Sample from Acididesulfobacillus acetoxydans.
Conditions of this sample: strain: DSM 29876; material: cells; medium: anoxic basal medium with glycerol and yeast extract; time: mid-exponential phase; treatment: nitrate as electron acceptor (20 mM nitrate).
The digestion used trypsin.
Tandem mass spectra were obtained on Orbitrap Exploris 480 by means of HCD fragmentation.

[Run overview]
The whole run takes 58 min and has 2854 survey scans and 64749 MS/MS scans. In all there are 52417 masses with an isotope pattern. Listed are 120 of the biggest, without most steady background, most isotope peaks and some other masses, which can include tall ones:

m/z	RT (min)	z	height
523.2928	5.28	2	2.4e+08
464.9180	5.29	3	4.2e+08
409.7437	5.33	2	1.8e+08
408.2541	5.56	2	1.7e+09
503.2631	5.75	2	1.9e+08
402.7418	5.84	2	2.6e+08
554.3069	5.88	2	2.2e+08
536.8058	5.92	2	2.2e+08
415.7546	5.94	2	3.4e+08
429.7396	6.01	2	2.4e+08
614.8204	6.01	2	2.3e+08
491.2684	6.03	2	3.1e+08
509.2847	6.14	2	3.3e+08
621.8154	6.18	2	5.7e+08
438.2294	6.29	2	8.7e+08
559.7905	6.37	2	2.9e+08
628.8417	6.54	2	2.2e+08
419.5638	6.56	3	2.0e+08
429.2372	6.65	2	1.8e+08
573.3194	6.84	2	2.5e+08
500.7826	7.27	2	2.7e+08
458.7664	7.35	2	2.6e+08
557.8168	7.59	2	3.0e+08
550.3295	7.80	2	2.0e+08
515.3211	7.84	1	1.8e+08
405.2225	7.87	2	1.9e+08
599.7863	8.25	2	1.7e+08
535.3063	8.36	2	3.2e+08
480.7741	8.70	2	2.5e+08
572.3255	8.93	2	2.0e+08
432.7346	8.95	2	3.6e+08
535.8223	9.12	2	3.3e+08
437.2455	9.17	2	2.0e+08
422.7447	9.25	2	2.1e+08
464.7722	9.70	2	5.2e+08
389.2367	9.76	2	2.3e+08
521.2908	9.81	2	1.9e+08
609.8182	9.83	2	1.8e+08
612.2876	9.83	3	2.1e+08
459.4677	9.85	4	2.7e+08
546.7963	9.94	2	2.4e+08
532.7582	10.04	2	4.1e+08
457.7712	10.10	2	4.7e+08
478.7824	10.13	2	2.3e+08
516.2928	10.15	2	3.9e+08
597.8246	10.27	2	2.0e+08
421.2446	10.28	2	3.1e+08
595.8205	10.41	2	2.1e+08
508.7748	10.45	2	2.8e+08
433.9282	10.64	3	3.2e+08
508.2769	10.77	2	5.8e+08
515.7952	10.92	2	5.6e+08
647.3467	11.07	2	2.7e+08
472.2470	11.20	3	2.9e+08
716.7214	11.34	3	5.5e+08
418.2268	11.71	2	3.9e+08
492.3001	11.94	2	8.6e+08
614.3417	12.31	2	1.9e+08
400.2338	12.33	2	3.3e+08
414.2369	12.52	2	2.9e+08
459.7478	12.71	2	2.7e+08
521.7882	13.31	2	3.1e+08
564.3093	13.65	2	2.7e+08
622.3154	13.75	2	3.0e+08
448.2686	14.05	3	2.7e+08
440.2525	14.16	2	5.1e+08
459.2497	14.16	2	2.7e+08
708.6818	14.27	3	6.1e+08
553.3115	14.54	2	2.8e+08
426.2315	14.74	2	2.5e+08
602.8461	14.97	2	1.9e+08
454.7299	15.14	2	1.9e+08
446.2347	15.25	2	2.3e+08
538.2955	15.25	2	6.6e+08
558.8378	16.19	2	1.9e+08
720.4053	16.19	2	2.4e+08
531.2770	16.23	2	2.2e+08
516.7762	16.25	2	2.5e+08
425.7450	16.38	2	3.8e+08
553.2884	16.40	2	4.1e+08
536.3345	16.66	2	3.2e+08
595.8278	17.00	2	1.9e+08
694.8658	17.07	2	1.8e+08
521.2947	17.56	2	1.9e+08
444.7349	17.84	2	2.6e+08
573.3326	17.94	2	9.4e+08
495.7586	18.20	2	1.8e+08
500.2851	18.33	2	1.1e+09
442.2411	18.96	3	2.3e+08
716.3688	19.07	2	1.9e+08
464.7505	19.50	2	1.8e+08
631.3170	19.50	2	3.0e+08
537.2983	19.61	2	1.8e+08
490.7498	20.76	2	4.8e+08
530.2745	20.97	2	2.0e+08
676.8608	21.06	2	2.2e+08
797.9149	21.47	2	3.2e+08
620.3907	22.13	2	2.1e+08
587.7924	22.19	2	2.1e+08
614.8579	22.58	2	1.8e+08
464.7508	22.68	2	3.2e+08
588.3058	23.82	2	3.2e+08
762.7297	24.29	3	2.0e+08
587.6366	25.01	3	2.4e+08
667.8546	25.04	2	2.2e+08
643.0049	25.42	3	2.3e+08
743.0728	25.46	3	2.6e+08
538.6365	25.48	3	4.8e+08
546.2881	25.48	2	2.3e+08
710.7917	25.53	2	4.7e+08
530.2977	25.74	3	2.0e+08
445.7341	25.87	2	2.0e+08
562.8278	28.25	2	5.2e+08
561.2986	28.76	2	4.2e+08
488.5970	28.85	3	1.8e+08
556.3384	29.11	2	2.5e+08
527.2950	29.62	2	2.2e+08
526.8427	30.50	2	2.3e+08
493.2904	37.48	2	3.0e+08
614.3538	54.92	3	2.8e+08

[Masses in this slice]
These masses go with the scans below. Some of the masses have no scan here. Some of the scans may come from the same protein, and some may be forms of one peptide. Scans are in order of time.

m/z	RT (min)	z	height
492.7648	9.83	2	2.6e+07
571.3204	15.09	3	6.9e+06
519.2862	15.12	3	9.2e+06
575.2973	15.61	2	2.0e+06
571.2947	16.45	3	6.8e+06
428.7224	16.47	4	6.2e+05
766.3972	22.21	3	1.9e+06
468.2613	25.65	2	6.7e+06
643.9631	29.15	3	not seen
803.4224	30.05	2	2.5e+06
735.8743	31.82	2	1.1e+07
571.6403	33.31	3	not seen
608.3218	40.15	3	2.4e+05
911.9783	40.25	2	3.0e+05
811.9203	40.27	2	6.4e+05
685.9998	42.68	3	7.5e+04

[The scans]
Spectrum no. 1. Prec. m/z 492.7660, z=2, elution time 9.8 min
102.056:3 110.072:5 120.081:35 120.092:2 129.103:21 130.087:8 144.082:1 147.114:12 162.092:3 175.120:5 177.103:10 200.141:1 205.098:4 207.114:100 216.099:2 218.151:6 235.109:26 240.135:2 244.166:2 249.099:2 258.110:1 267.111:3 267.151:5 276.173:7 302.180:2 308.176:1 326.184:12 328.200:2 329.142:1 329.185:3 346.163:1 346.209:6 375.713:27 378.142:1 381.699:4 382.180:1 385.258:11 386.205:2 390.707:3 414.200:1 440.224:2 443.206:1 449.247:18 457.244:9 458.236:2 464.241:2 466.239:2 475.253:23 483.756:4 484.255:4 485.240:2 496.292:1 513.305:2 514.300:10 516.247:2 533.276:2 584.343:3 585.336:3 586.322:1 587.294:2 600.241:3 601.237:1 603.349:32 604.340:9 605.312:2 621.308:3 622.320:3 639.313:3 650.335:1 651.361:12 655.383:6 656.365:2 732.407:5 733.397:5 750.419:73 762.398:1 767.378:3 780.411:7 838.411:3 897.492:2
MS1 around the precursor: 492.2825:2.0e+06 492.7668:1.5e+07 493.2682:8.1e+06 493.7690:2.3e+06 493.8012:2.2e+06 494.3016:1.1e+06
Annotated peaks: {"102.06": "immonium E", "120.08": "immonium F", "129.10": "y1-H2O", "130.09": "y1-NH3", "147.11": "y1", "200.14": "y2-H2O", "207.11": "a2", "218.15": "y2", "235.11": "b2", "258.11": "EQ internal", "276.17": "FK internal", "302.18": "y5(2+)", "328.20": "y3-H2O", "329.19": "y3-NH3", "346.21": "y3", "375.71": "y6(2+)", "382.18": "b3", "386.21": "KEQ internal", "449.25": "y7(2+)", "457.24": "y4-H2O", "475.25": "y4", "483.76": "p-H2O(2+)", "484.26": "p-NH3(2+)", "533.28": "FKEQ internal", "585.34": "y5-H2O", "586.32": "y5-NH3", "603.35": "y5", "621.31": "b5-H2O", "639.31": "b5", "732.41": "y6-H2O", "733.40": "y6-NH3", "750.42": "y6", "767.38": "b6", "838.41": "b7", "897.49": "y7"}
Putative peptide: SFFKEQAK
ID confidence: 99%
Protein: Uncharacterized protein (DEACI_2496, A0A8S0XXK7)
Another precursor seems to contribute: GFEHEPLR, charge 2, m/z 492.75; its peaks: y1 175.12, b2 205.10, y3 385.26, y4 514.30, b5 600.24, y5 651.36

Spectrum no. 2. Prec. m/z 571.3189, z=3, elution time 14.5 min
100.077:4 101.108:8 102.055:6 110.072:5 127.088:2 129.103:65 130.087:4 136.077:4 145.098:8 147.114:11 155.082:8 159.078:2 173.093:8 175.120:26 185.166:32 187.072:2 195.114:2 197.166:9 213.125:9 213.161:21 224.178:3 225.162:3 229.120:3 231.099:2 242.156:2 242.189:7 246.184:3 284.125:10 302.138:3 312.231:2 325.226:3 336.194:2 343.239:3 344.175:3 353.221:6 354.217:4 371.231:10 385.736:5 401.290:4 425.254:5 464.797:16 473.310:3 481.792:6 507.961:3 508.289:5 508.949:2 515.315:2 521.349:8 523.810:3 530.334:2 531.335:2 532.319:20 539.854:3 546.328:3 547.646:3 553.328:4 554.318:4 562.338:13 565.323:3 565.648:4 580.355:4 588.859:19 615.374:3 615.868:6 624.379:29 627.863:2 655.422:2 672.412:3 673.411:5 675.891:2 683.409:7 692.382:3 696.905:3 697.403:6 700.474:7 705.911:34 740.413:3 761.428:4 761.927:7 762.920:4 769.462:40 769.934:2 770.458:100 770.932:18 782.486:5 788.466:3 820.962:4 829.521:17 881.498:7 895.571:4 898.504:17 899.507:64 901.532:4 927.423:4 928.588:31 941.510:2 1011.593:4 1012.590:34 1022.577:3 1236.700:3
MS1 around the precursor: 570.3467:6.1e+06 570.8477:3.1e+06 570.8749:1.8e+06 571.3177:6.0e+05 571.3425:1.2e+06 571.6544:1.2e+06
Annotated peaks: {"102.06": "immonium E", "110.07": "immonium H", "136.08": "immonium Y", "145.10": "a2", "155.08": "b2-H2O", "173.09": "b2", "175.12": "y1", "284.13": "b3-H2O", "302.14": "b3", "425.25": "y7(2+)", "481.79": "y8(2+)", "523.81": "y9-NH3(2+)", "532.32": "y9(2+)", "565.32": "p-H2O(3+)", "565.65": "p-NH3(3+)", "580.36": "y10-NH3(2+)", "588.86": "y10(2+)", "615.37": "y11-H2O(2+)", "615.87": "y11-NH3(2+)", "624.38": "y11(2+)", "696.91": "y12-H2O(2+)", "697.40": "y12-NH3(2+)", "705.91": "y12(2+)", "761.43": "y6-NH3", "761.93": "y13-NH3(2+)", "820.96": "y14(2+)"}
Putative peptide: ATEYALTLAGRPHRR
ID confidence: 99%
Protein: Glucose-6-phosphate isomerase (pgi, A0A8S0XBH7)
Another precursor seems to contribute: VIVEKVNIVK, charge 2, m/z 570.87; its peaks: y1 147.11, b2 213.16, y2 246.18, b3 312.23, y4 473.31, y6 700.47, b7 782.49, y7 829.52, b8 895.57, y8 928.59

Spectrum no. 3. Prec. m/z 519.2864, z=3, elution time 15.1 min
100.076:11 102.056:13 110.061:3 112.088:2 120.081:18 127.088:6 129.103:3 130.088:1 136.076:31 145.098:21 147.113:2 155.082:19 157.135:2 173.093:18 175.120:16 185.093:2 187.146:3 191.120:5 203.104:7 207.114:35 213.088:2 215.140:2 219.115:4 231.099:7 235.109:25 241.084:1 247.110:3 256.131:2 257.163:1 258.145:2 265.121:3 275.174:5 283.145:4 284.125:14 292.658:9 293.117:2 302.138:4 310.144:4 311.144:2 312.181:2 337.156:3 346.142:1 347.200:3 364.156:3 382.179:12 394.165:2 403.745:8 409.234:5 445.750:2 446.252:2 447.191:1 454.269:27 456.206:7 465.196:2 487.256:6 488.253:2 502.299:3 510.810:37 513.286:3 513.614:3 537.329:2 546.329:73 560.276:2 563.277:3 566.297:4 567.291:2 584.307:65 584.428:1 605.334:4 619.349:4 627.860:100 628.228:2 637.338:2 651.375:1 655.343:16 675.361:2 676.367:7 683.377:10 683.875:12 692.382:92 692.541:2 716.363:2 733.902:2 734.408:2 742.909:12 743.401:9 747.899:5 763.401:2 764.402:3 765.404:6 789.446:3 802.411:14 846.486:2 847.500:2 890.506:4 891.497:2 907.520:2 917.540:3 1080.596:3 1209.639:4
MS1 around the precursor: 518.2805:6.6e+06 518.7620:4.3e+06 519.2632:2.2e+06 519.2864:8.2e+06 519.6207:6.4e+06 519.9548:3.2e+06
Compared with scan 2, the neutral mass is about 156.10 Da lighter. Recurring here: scan 2's b2, b3 and y1. Shifted by that mass, divided by the ion's charge: scan 2's y7(2+) to 347.20 (y6(2+) here), y8(2+) to 403.75 (y7(2+) here), y9(2+) to 454.27 (y8(2+) here), y10(2+) to 510.81 (y9(2+) here), y11(2+) to 546.33 (y10(2+) here).
Annotated peaks: {"102.06": "immonium E", "112.09": "immonium R-NH3", "136.08": "immonium Y", "145.10": "a2", "155.08": "b2-H2O", "173.09": "b2", "175.12": "y1", "187.15": "LT-CO internal", "203.10": "TE-CO internal", "213.09": "TE-H2O internal", "215.14": "LT internal", "231.10": "TE internal", "265.12": "EY-CO internal", "284.13": "b3-H2O", "293.12": "EY internal", "302.14": "b3", "312.18": "y2", "347.20": "y6(2+)", "394.17": "TEY internal", "403.75": "y7(2+)", "409.23": "y3", "445.75": "y8-NH3(2+)", "447.19": "b4-H2O", "454.27": "y8(2+)", "465.20": "b4", "502.30": "y9-NH3(2+)", "510.81": "y9(2+)", "513.29": "p-H2O(3+)", "513.61": "p-NH3(3+)", "537.33": "y10-H2O(2+)", "546.33": "y10(2+)", "605.33": "y5-NH3", "619.35": "y11-NH3(2+)", "627.86": "y11(2+)", "676.37": "y6-NH3", "683.38": "y12-H2O(2+)", "683.88": "y12-NH3(2+)", "692.38": "y12(2+)", "733.90": "y13-H2O(2+)", "734.41": "y13-H2O(2+) isotope", "742.91": "y13(2+)", "789.45": "y7-NH3", "890.51": "y8-NH3", "907.52": "y8"}
Putative peptide: ATEYALTLAGRPHR
ID confidence: 99%
Protein: Glucose-6-phosphate isomerase (pgi, A0A8S0XBH7)
Another precursor seems to contribute: AYFAPPDQK, charge 2, m/z 518.76; its peaks: y1 147.11, b2 235.11, y2 275.17, b3 382.18, y4 487.26, y5 584.31, y6 655.34, y7 802.41

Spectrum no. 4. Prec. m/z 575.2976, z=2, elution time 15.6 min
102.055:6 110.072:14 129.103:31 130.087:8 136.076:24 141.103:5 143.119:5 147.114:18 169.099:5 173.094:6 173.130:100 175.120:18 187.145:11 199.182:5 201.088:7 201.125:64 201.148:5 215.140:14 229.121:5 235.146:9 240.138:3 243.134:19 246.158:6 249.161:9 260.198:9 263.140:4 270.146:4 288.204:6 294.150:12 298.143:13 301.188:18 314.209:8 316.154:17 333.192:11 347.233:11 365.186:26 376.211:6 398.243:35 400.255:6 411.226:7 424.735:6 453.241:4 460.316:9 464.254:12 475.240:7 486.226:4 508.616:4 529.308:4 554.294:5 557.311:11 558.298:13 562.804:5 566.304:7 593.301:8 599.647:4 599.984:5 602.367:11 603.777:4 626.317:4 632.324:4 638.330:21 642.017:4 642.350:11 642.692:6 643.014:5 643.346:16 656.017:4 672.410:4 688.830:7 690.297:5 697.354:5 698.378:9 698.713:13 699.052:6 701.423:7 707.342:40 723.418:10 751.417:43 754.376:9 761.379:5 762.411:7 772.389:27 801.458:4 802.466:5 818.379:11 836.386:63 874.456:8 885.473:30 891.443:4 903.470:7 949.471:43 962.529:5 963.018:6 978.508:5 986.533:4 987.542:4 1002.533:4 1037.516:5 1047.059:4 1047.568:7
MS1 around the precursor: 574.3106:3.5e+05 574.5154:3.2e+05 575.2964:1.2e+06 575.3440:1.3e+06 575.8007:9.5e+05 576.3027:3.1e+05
Annotated peaks: {"102.06": "immonium E", "129.10": "y1-H2O", "130.09": "y1-NH3", "147.11": "y1", "173.13": "a2", "201.13": "b2", "294.15": "y2", "301.19": "y3-CH4SO", "314.21": "b3", "365.19": "y3", "400.26": "y4-CH4SO", "464.25": "y4", "475.24": "y8(2+)", "593.30": "y5", "643.35": "y6-CH4SO", "707.34": "y6", "772.39": "y7-CH4SO", "818.38": "y7-H2O", "836.39": "y7", "885.47": "y8-CH4SO", "949.47": "y8"}
Putative peptide: SLIENEVAM(+15.99)K
ID confidence: 99%
Protein: Uncharacterized protein (DEACI_2496, A0A8S0XXK7)

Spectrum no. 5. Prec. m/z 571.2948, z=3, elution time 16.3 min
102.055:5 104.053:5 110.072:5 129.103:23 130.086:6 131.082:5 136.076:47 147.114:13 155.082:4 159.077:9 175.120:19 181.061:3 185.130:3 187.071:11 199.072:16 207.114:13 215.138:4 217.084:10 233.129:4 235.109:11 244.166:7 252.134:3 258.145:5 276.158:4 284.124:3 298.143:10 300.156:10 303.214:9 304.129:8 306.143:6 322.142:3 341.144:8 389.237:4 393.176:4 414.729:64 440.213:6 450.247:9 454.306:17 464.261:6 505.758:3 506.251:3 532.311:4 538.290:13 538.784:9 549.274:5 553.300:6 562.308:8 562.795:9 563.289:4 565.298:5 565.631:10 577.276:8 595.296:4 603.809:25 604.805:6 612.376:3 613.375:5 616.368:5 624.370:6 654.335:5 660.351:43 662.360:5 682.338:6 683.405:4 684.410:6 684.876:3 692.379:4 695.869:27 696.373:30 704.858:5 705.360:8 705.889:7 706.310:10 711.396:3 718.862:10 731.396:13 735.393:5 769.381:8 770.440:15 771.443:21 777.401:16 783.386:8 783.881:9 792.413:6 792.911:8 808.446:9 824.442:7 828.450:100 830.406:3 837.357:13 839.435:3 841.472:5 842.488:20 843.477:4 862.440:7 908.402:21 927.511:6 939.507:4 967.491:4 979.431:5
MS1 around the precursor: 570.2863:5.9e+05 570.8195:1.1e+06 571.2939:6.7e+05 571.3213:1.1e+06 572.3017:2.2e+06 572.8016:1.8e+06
Annotated peaks: {"102.06": "immonium E", "104.05": "immonium M", "131.08": "a2", "136.08": "immonium Y", "159.08": "b2", "175.12": "y1", "303.21": "y2", "304.13": "b3-H2O", "322.14": "b3", "393.18": "b4", "538.29": "y9(2+)", "565.30": "p-H2O(3+)", "595.30": "y10-NH3(2+)", "603.81": "y10(2+)", "660.35": "y11(2+)", "695.87": "y12(2+)", "696.37": "y12(2+) isotope", "769.38": "b14(2+)", "777.40": "y13(2+)", "862.44": "y7"}
Putative peptide: GTYALMGRPGFEEKR
ID confidence: 99%
Protein: Glucose-6-phosphate isomerase (pgi, A0A8S0XBH7)
Another precursor seems to contribute: DALASASAPPIK, charge 2, m/z 570.82; its peaks: y1 147.11, b2 187.07, b3 300.16, y4 454.31, y6 612.38, y8 770.44

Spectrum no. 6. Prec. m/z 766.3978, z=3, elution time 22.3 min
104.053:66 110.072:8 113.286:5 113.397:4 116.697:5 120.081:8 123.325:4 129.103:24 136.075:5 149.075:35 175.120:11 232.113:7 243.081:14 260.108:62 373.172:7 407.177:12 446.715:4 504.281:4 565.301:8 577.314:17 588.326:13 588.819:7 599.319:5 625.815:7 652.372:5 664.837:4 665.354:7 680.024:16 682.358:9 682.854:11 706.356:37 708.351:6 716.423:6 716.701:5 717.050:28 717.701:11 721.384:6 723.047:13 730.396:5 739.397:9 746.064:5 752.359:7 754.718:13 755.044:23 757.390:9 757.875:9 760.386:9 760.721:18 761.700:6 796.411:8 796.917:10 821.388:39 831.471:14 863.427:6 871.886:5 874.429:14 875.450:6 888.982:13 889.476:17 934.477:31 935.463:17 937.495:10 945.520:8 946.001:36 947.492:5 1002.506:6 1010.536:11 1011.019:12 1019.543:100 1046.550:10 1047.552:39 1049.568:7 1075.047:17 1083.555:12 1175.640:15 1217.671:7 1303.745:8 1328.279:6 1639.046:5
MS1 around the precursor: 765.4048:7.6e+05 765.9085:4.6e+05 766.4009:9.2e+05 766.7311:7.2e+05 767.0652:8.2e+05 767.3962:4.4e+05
Annotated peaks: {"104.05": "immonium M", "120.08": "immonium F", "175.12": "y1", "232.11": "a2", "243.08": "b2-NH3", "260.11": "b2", "407.18": "b3", "577.31": "y5", "588.33": "y10(2+)", "625.82": "b10(2+)", "652.37": "y11(2+)", "680.02": "y17(3+)", "682.36": "b11(2+)", "682.85": "b11(2+) isotope", "706.36": "y6", "716.42": "y12(2+)", "730.40": "b12-NH3(2+)", "760.39": "p-H2O(3+)", "760.72": "p-NH3(3+)", "796.41": "b13(2+)", "796.92": "b13(2+) isotope", "821.39": "y7", "831.47": "y14(2+)", "888.98": "y15(2+)", "889.48": "y15(2+) isotope", "934.48": "y8", "937.50": "y16-NH3(2+)", "946.00": "y16(2+)", "1002.51": "b17-H2O(2+)", "1010.54": "y17-H2O(2+)", "1011.02": "y17-NH3(2+)", "1019.54": "y17(2+)", "1047.55": "y9", "1075.05": "y18-NH3(2+)", "1083.56": "y18(2+)", "1175.64": "y10", "1303.75": "y11"}
Putative peptide: MQFNDTEKKKLLDEGMLTR
ID confidence: 99%
Protein: Uncharacterized protein (DEACI_2496, A0A8S0XXK7)

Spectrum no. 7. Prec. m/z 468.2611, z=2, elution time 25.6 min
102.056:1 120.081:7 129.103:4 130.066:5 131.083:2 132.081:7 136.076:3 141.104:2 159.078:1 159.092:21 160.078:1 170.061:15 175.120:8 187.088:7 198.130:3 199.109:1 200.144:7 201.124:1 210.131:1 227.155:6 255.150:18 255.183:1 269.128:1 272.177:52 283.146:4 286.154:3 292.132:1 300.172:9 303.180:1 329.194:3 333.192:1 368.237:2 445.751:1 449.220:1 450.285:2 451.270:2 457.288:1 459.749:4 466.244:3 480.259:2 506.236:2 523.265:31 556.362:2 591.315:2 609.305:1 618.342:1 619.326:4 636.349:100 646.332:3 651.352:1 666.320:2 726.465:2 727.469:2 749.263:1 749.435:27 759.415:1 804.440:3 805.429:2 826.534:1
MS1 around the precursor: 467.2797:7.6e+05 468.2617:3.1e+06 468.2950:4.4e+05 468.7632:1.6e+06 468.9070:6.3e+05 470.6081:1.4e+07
Annotated peaks: {"136.08": "immonium Y", "159.09": "immonium W", "175.12": "y1", "272.18": "a2", "286.15": "y2-NH3", "292.13": "YQ internal", "300.17": "b2", "303.18": "y2", "449.22": "y3-NH3", "459.75": "p-NH3(2+)", "466.24": "y3", "506.24": "y4-NH3", "523.27": "y4", "619.33": "y5-NH3", "636.35": "y5", "749.44": "y6"}
Putative peptide: WILGYQR
ID confidence: 99%
Protein: PhoU domain protein (DEACI_0313, A0A8S0XAC3)
Another precursor seems to contribute: KDLAYFGEFGTR, charge 3, m/z 468.57; its peaks: y3 333.19, y4 480.26, b5 591.32, y5 609.31, y6 666.32

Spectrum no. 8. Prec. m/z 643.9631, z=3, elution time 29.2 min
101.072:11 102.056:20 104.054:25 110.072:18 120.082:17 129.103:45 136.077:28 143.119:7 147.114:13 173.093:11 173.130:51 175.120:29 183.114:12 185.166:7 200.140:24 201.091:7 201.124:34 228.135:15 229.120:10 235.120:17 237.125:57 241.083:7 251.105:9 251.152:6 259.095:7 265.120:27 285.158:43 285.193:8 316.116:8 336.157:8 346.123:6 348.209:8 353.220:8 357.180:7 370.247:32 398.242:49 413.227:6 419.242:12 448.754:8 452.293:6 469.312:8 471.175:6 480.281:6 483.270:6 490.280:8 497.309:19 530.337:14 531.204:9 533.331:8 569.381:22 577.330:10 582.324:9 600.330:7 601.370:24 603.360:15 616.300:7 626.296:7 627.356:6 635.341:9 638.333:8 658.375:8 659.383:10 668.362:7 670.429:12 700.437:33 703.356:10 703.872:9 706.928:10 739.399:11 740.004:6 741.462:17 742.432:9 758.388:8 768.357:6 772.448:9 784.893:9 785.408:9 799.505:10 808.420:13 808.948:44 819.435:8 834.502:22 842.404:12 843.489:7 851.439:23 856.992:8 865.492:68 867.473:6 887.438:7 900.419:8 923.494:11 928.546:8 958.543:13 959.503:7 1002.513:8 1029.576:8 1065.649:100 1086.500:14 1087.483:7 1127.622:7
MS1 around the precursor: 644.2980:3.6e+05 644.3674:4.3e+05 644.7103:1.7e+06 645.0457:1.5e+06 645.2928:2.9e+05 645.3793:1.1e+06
Annotated peaks: {"102.06": "immonium E", "104.05": "immonium M", "120.08": "immonium F", "136.08": "immonium Y", "175.12": "y1", "530.34": "y4", "659.38": "y5", "703.36": "y12(2+)", "784.89": "y13(2+)", "842.40": "y14(2+)", "843.49": "y7", "958.54": "y8", "1029.58": "y9"}
Putative peptide: MDDYFDNADAIEKNLR
ID confidence: 90%
Protein: Carboxymuconolactone decarboxylase protein (DEACI_0993, A0A8S0WWN6)
Another precursor seems to contribute: TYAIAPHIPAGVATPAILR, charge 3, m/z 644.71; its peaks: b2 265.12, b3 336.16, y5 569.38, y6 670.43, y7 741.46, b8 867.47, y11 1065.65

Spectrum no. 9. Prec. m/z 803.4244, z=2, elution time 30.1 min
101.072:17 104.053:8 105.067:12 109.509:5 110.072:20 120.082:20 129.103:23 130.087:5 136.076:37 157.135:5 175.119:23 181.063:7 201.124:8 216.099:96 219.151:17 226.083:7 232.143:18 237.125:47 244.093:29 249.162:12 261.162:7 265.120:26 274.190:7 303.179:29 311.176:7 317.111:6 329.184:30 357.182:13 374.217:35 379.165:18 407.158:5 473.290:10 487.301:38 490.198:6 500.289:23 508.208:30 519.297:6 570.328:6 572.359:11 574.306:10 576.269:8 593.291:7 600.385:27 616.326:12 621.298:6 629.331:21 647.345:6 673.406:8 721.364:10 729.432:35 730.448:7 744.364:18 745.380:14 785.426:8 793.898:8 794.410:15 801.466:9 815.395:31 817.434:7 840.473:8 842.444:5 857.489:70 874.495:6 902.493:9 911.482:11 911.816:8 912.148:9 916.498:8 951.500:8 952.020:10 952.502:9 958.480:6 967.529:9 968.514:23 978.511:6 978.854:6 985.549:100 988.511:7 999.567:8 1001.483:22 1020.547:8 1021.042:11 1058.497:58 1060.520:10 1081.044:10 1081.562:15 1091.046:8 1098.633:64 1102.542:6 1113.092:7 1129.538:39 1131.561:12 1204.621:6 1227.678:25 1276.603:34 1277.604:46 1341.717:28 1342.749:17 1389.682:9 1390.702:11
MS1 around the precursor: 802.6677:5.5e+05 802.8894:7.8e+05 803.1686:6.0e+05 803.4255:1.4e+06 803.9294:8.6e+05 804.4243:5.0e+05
Annotated peaks: {"101.07": "immonium Q", "136.08": "immonium Y", "175.12": "y1", "216.10": "NE-CO internal", "226.08": "NE-H2O internal", "232.14": "y2", "237.13": "a2", "244.09": "NE internal", "265.12": "b2", "303.18": "y3", "357.18": "NEL internal", "374.22": "y4", "379.17": "b3", "407.16": "YNE internal", "487.30": "y5", "490.20": "b4-H2O", "508.21": "b4", "600.39": "y6", "621.30": "b5", "729.43": "y7", "794.41": "p-H2O(2+)", "857.49": "y8", "967.53": "y9-H2O", "968.51": "y9-NH3", "985.55": "y9", "1098.63": "y10", "1227.68": "y11", "1341.72": "y12"}
Putative peptide: TYNELQQEILAAGR
ID confidence: 99%
Protein: PhoU domain protein (DEACI_0313, A0A8S0XAC3)

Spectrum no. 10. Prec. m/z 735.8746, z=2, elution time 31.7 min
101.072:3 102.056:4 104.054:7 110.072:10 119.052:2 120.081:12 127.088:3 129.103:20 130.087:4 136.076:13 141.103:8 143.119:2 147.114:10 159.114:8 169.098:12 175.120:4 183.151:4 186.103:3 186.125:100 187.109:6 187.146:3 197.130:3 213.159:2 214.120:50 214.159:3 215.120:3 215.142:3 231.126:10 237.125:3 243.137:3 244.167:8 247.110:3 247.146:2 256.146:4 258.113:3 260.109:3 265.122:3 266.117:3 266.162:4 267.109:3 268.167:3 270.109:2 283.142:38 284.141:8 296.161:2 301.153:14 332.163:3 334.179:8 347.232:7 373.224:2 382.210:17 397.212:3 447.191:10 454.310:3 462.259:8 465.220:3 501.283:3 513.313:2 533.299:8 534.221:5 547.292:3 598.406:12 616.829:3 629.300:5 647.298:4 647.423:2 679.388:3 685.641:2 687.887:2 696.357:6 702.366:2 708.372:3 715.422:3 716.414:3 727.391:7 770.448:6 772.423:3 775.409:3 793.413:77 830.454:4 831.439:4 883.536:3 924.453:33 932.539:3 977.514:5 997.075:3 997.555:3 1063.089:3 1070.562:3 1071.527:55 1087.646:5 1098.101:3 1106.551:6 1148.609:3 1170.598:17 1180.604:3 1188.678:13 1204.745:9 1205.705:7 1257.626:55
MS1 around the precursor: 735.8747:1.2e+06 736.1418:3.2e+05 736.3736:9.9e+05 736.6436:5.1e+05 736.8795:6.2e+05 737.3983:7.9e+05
Annotated peaks: {"104.05": "immonium M", "120.08": "immonium F", "129.10": "y1-H2O", "130.09": "y1-NH3", "136.08": "immonium Y", "147.11": "y1", "159.11": "VS-CO internal", "169.10": "VS-H2O internal", "186.13": "a2", "187.11": "VS internal", "214.12": "b2", "247.15": "VF internal", "283.14": "b3-H2O", "301.15": "b3", "332.16": "PYA internal", "334.18": "SVF internal", "347.23": "y3", "382.21": "b4-H2O", "397.21": "y7(2+)", "447.19": "PYAD internal", "462.26": "y4", "465.22": "SVFM internal", "533.30": "y5", "534.22": "PYADS internal", "547.29": "b5", "696.36": "y6", "775.41": "y7-H2O", "793.41": "y7", "924.45": "y8", "1071.53": "y9", "1170.60": "y10", "1257.63": "y11"}
Putative peptide: NVSVFMPYADSLK
ID confidence: 99%
Protein: Glucose-6-phosphate isomerase (pgi, A0A8S0XBH7)

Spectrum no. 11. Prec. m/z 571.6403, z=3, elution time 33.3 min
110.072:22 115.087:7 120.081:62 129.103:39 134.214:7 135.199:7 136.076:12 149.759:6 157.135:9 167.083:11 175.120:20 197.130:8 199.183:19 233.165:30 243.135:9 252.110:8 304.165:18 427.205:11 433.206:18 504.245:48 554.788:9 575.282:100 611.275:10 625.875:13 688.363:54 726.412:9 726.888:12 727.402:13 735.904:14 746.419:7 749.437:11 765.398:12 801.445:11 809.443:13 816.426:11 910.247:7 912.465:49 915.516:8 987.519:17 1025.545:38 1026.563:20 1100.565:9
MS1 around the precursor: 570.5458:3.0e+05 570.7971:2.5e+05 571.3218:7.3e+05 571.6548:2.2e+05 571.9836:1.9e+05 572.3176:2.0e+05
Annotated peaks: {"110.07": "immonium H", "120.08": "immonium F", "175.12": "y1", "233.17": "a2", "243.14": "EL internal", "252.11": "GGH internal", "304.17": "y2", "433.21": "y3", "504.25": "y4", "575.28": "y5", "688.36": "y6", "726.89": "y14(2+)", "801.45": "y7", "912.47": "b9", "987.52": "y9", "1025.55": "b10"}
Putative peptide: FLGGHTLGELLAAEER
ID confidence: 99%
Protein: Glucose-6-phosphate isomerase (pgi, A0A8S0XBH7)

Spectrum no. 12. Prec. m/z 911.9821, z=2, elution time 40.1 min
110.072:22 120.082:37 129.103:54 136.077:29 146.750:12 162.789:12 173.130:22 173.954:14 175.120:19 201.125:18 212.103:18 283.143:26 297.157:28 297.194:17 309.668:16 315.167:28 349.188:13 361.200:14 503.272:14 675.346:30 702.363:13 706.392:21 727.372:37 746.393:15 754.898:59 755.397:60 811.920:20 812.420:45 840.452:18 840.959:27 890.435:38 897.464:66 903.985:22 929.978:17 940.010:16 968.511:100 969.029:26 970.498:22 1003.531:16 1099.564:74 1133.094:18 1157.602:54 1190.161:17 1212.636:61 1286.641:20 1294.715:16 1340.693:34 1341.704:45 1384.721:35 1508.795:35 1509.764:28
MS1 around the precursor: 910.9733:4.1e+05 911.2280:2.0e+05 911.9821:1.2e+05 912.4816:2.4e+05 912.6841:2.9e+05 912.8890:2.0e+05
Annotated peaks: {"110.07": "immonium H", "173.13": "a2", "175.12": "y1", "201.13": "b2", "212.10": "NP internal", "283.14": "NPA internal", "297.16": "b3-H2O", "315.17": "b3", "361.20": "y2", "503.27": "y4", "706.39": "b7-H2O", "727.37": "y6", "746.39": "y14-NH3(2+)", "754.90": "y14(2+)", "755.40": "y14(2+) isotope", "811.92": "y15(2+)", "840.45": "y7", "897.46": "y8", "968.51": "y9", "1099.56": "y10", "1212.64": "y11", "1340.69": "y12", "1341.70": "y12 isotope", "1508.80": "y14"}
Putative peptide: TVNPAQLMAGISHAAWR
ID confidence: 99%
Protein: Glucose-6-phosphate isomerase (pgi, A0A8S0XBH7)

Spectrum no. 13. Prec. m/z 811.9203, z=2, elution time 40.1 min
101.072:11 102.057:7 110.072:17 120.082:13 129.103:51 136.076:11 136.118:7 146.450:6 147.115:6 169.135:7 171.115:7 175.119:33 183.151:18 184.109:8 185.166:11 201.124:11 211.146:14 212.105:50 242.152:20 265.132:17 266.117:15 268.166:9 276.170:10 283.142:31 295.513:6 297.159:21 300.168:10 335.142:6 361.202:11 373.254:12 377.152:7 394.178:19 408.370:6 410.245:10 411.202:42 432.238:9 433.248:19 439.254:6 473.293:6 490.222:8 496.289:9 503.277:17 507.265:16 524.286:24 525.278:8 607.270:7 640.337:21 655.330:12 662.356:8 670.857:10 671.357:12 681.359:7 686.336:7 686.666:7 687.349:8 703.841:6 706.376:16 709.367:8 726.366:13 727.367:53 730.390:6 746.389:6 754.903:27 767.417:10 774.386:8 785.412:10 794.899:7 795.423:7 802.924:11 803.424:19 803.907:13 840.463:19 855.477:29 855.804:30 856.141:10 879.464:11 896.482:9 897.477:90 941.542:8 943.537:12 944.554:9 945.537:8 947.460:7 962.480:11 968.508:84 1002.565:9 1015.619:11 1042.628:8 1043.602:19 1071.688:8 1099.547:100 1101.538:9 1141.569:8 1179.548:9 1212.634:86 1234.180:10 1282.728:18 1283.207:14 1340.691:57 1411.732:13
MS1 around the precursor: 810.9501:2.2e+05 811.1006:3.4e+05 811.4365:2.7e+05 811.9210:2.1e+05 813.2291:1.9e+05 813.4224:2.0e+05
Against scan 12, this peptide measures about 200.12 Da lighter. The peaks in common include that scan's y6, y7, y8, y9, y10, y11, y12 and y14(2+).
Annotated peaks: {"101.07": "immonium Q", "110.07": "immonium H", "171.12": "GI internal", "175.12": "y1", "184.11": "a2", "201.12": "IS internal", "212.11": "b2", "242.15": "QL internal", "265.13": "b3-H2O", "266.12": "b3-NH3", "283.14": "b3", "297.16": "PAQ internal", "361.20": "y2", "394.18": "b4-NH3", "410.25": "PAQL internal", "411.20": "b4", "432.24": "y3", "496.29": "a5", "503.28": "y4", "507.27": "b5-NH3", "524.29": "b5", "640.34": "y5", "655.33": "b6", "670.86": "y12(2+)", "671.36": "y12(2+) isotope", "706.38": "y13(2+)", "709.37": "y6-H2O", "726.37": "b7", "727.37": "y6", "746.39": "y14-NH3(2+)", "754.90": "y14(2+)", "802.92": "p-H2O(2+)", "803.42": "p-H2O(2+) isotope", "840.46": "y7", "879.46": "y8-H2O", "896.48": "b9", "897.48": "y8", "968.51": "y9", "1099.55": "y10", "1212.63": "y11", "1340.69": "y12", "1411.73": "y13"}
Putative peptide: NPAQLMAGISHAAWR
ID confidence: 99%
Protein: Glucose-6-phosphate isomerase (pgi, A0A8S0XBH7)

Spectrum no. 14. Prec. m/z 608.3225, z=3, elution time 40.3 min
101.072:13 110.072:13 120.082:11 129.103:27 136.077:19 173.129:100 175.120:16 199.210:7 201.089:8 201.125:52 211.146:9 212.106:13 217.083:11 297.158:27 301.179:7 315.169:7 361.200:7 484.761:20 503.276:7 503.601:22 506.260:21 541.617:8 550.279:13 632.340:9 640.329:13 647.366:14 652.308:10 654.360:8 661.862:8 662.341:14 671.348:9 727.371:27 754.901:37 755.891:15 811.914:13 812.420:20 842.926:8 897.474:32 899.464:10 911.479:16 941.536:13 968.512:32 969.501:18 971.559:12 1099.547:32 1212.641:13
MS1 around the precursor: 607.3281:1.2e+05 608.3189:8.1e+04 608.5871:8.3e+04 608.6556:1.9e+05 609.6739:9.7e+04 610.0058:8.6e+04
Same neutral mass as scan 12, in a different charge state and at about the same time. Recurring here: that scan's y4, y6, y8, y9, y10, y11, y14(2+) and y15(2+).
Annotated peaks: {"101.07": "immonium Q", "110.07": "immonium H", "173.13": "a2", "175.12": "y1", "201.13": "b2", "212.11": "NP internal", "297.16": "b3-H2O", "315.17": "b3", "361.20": "y2", "484.76": "y9(2+)", "503.28": "y4", "503.60": "y14(3+)", "541.62": "y15(3+)", "550.28": "y10(2+)", "640.33": "y5", "662.34": "y12-NH3(2+)", "727.37": "y6", "754.90": "y14(2+)", "811.91": "y15(2+)", "812.42": "y15(2+) isotope", "897.47": "y8", "968.51": "y9", "1099.55": "y10", "1212.64": "y11"}
Putative peptide: TVNPAQLMAGISHAAWR
ID confidence: 99%
Protein: Glucose-6-phosphate isomerase (pgi, A0A8S0XBH7)

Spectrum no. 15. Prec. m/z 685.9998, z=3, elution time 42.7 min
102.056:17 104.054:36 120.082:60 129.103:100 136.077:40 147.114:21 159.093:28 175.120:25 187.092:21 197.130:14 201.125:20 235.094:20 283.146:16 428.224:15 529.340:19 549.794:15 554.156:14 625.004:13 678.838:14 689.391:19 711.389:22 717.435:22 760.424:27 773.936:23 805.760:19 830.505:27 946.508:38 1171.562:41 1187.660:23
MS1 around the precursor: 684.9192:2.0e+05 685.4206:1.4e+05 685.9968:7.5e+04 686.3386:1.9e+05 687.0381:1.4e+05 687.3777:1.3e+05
Annotated peaks: {"102.06": "immonium E", "104.05": "immonium M", "136.08": "immonium Y", "159.09": "immonium W", "175.12": "y1", "235.09": "a2", "689.39": "y6", "711.39": "y12(2+)", "760.42": "y7", "946.51": "y8", "1187.66": "y10"}
Putative peptide: MMADWYAQLWAESLGKR
ID confidence: 90%
Protein: Glucose-6-phosphate isomerase (pgi, A0A8S0XBH7)

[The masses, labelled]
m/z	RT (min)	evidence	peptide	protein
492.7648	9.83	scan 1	SFFKEQAK	Uncharacterized protein (A0A8S0XXK7)
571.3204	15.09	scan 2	ATEYALTLAGRPHRR	pgi
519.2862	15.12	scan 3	ATEYALTLAGRPHR	pgi
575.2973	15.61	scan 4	SLIENEVAM(+15.99)K	Uncharacterized protein (A0A8S0XXK7)
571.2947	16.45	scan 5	GTYALMGRPGFEEKR	pgi
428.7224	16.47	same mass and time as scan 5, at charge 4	GTYALMGRPGFEEKR	pgi
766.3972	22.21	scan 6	MQFNDTEKKKLLDEGMLTR	Uncharacterized protein (A0A8S0XXK7)
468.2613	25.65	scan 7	WILGYQR	PhoU domain protein (A0A8S0XAC3)
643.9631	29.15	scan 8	MDDYFDNADAIEKNLR	Carboxymuconolactone decarboxylase protein (A0A8S0WWN6)
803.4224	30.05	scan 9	TYNELQQEILAAGR	PhoU domain protein (A0A8S0XAC3)
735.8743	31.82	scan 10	NVSVFMPYADSLK	pgi
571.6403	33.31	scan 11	FLGGHTLGELLAAEER	pgi
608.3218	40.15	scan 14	TVNPAQLMAGISHAAWR	pgi
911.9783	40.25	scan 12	TVNPAQLMAGISHAAWR	pgi
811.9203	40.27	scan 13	NPAQLMAGISHAAWR	pgi
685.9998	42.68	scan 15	MMADWYAQLWAESLGKR	pgi

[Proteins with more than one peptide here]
- Scans 1, 4 and 6: 3 peptides of Uncharacterized protein (DEACI_2496, A0A8S0XXK7). These scans cover residues 1-29 and 45-52 of its 69 residues.
- Scans 2, 3, 5, 10, 11, 12, 13, 14 and 15: 8 peptides of Glucose-6-phosphate isomerase (pgi, A0A8S0XBH7). These scans cover residues 252-268, 272-301, 366-396 and 441-455 of its 468 residues.
- Scans 7 and 9: 2 peptides of PhoU domain protein (DEACI_0313, A0A8S0XAC3). These scans cover residues 103-109 and 178-191 of its 251 residues.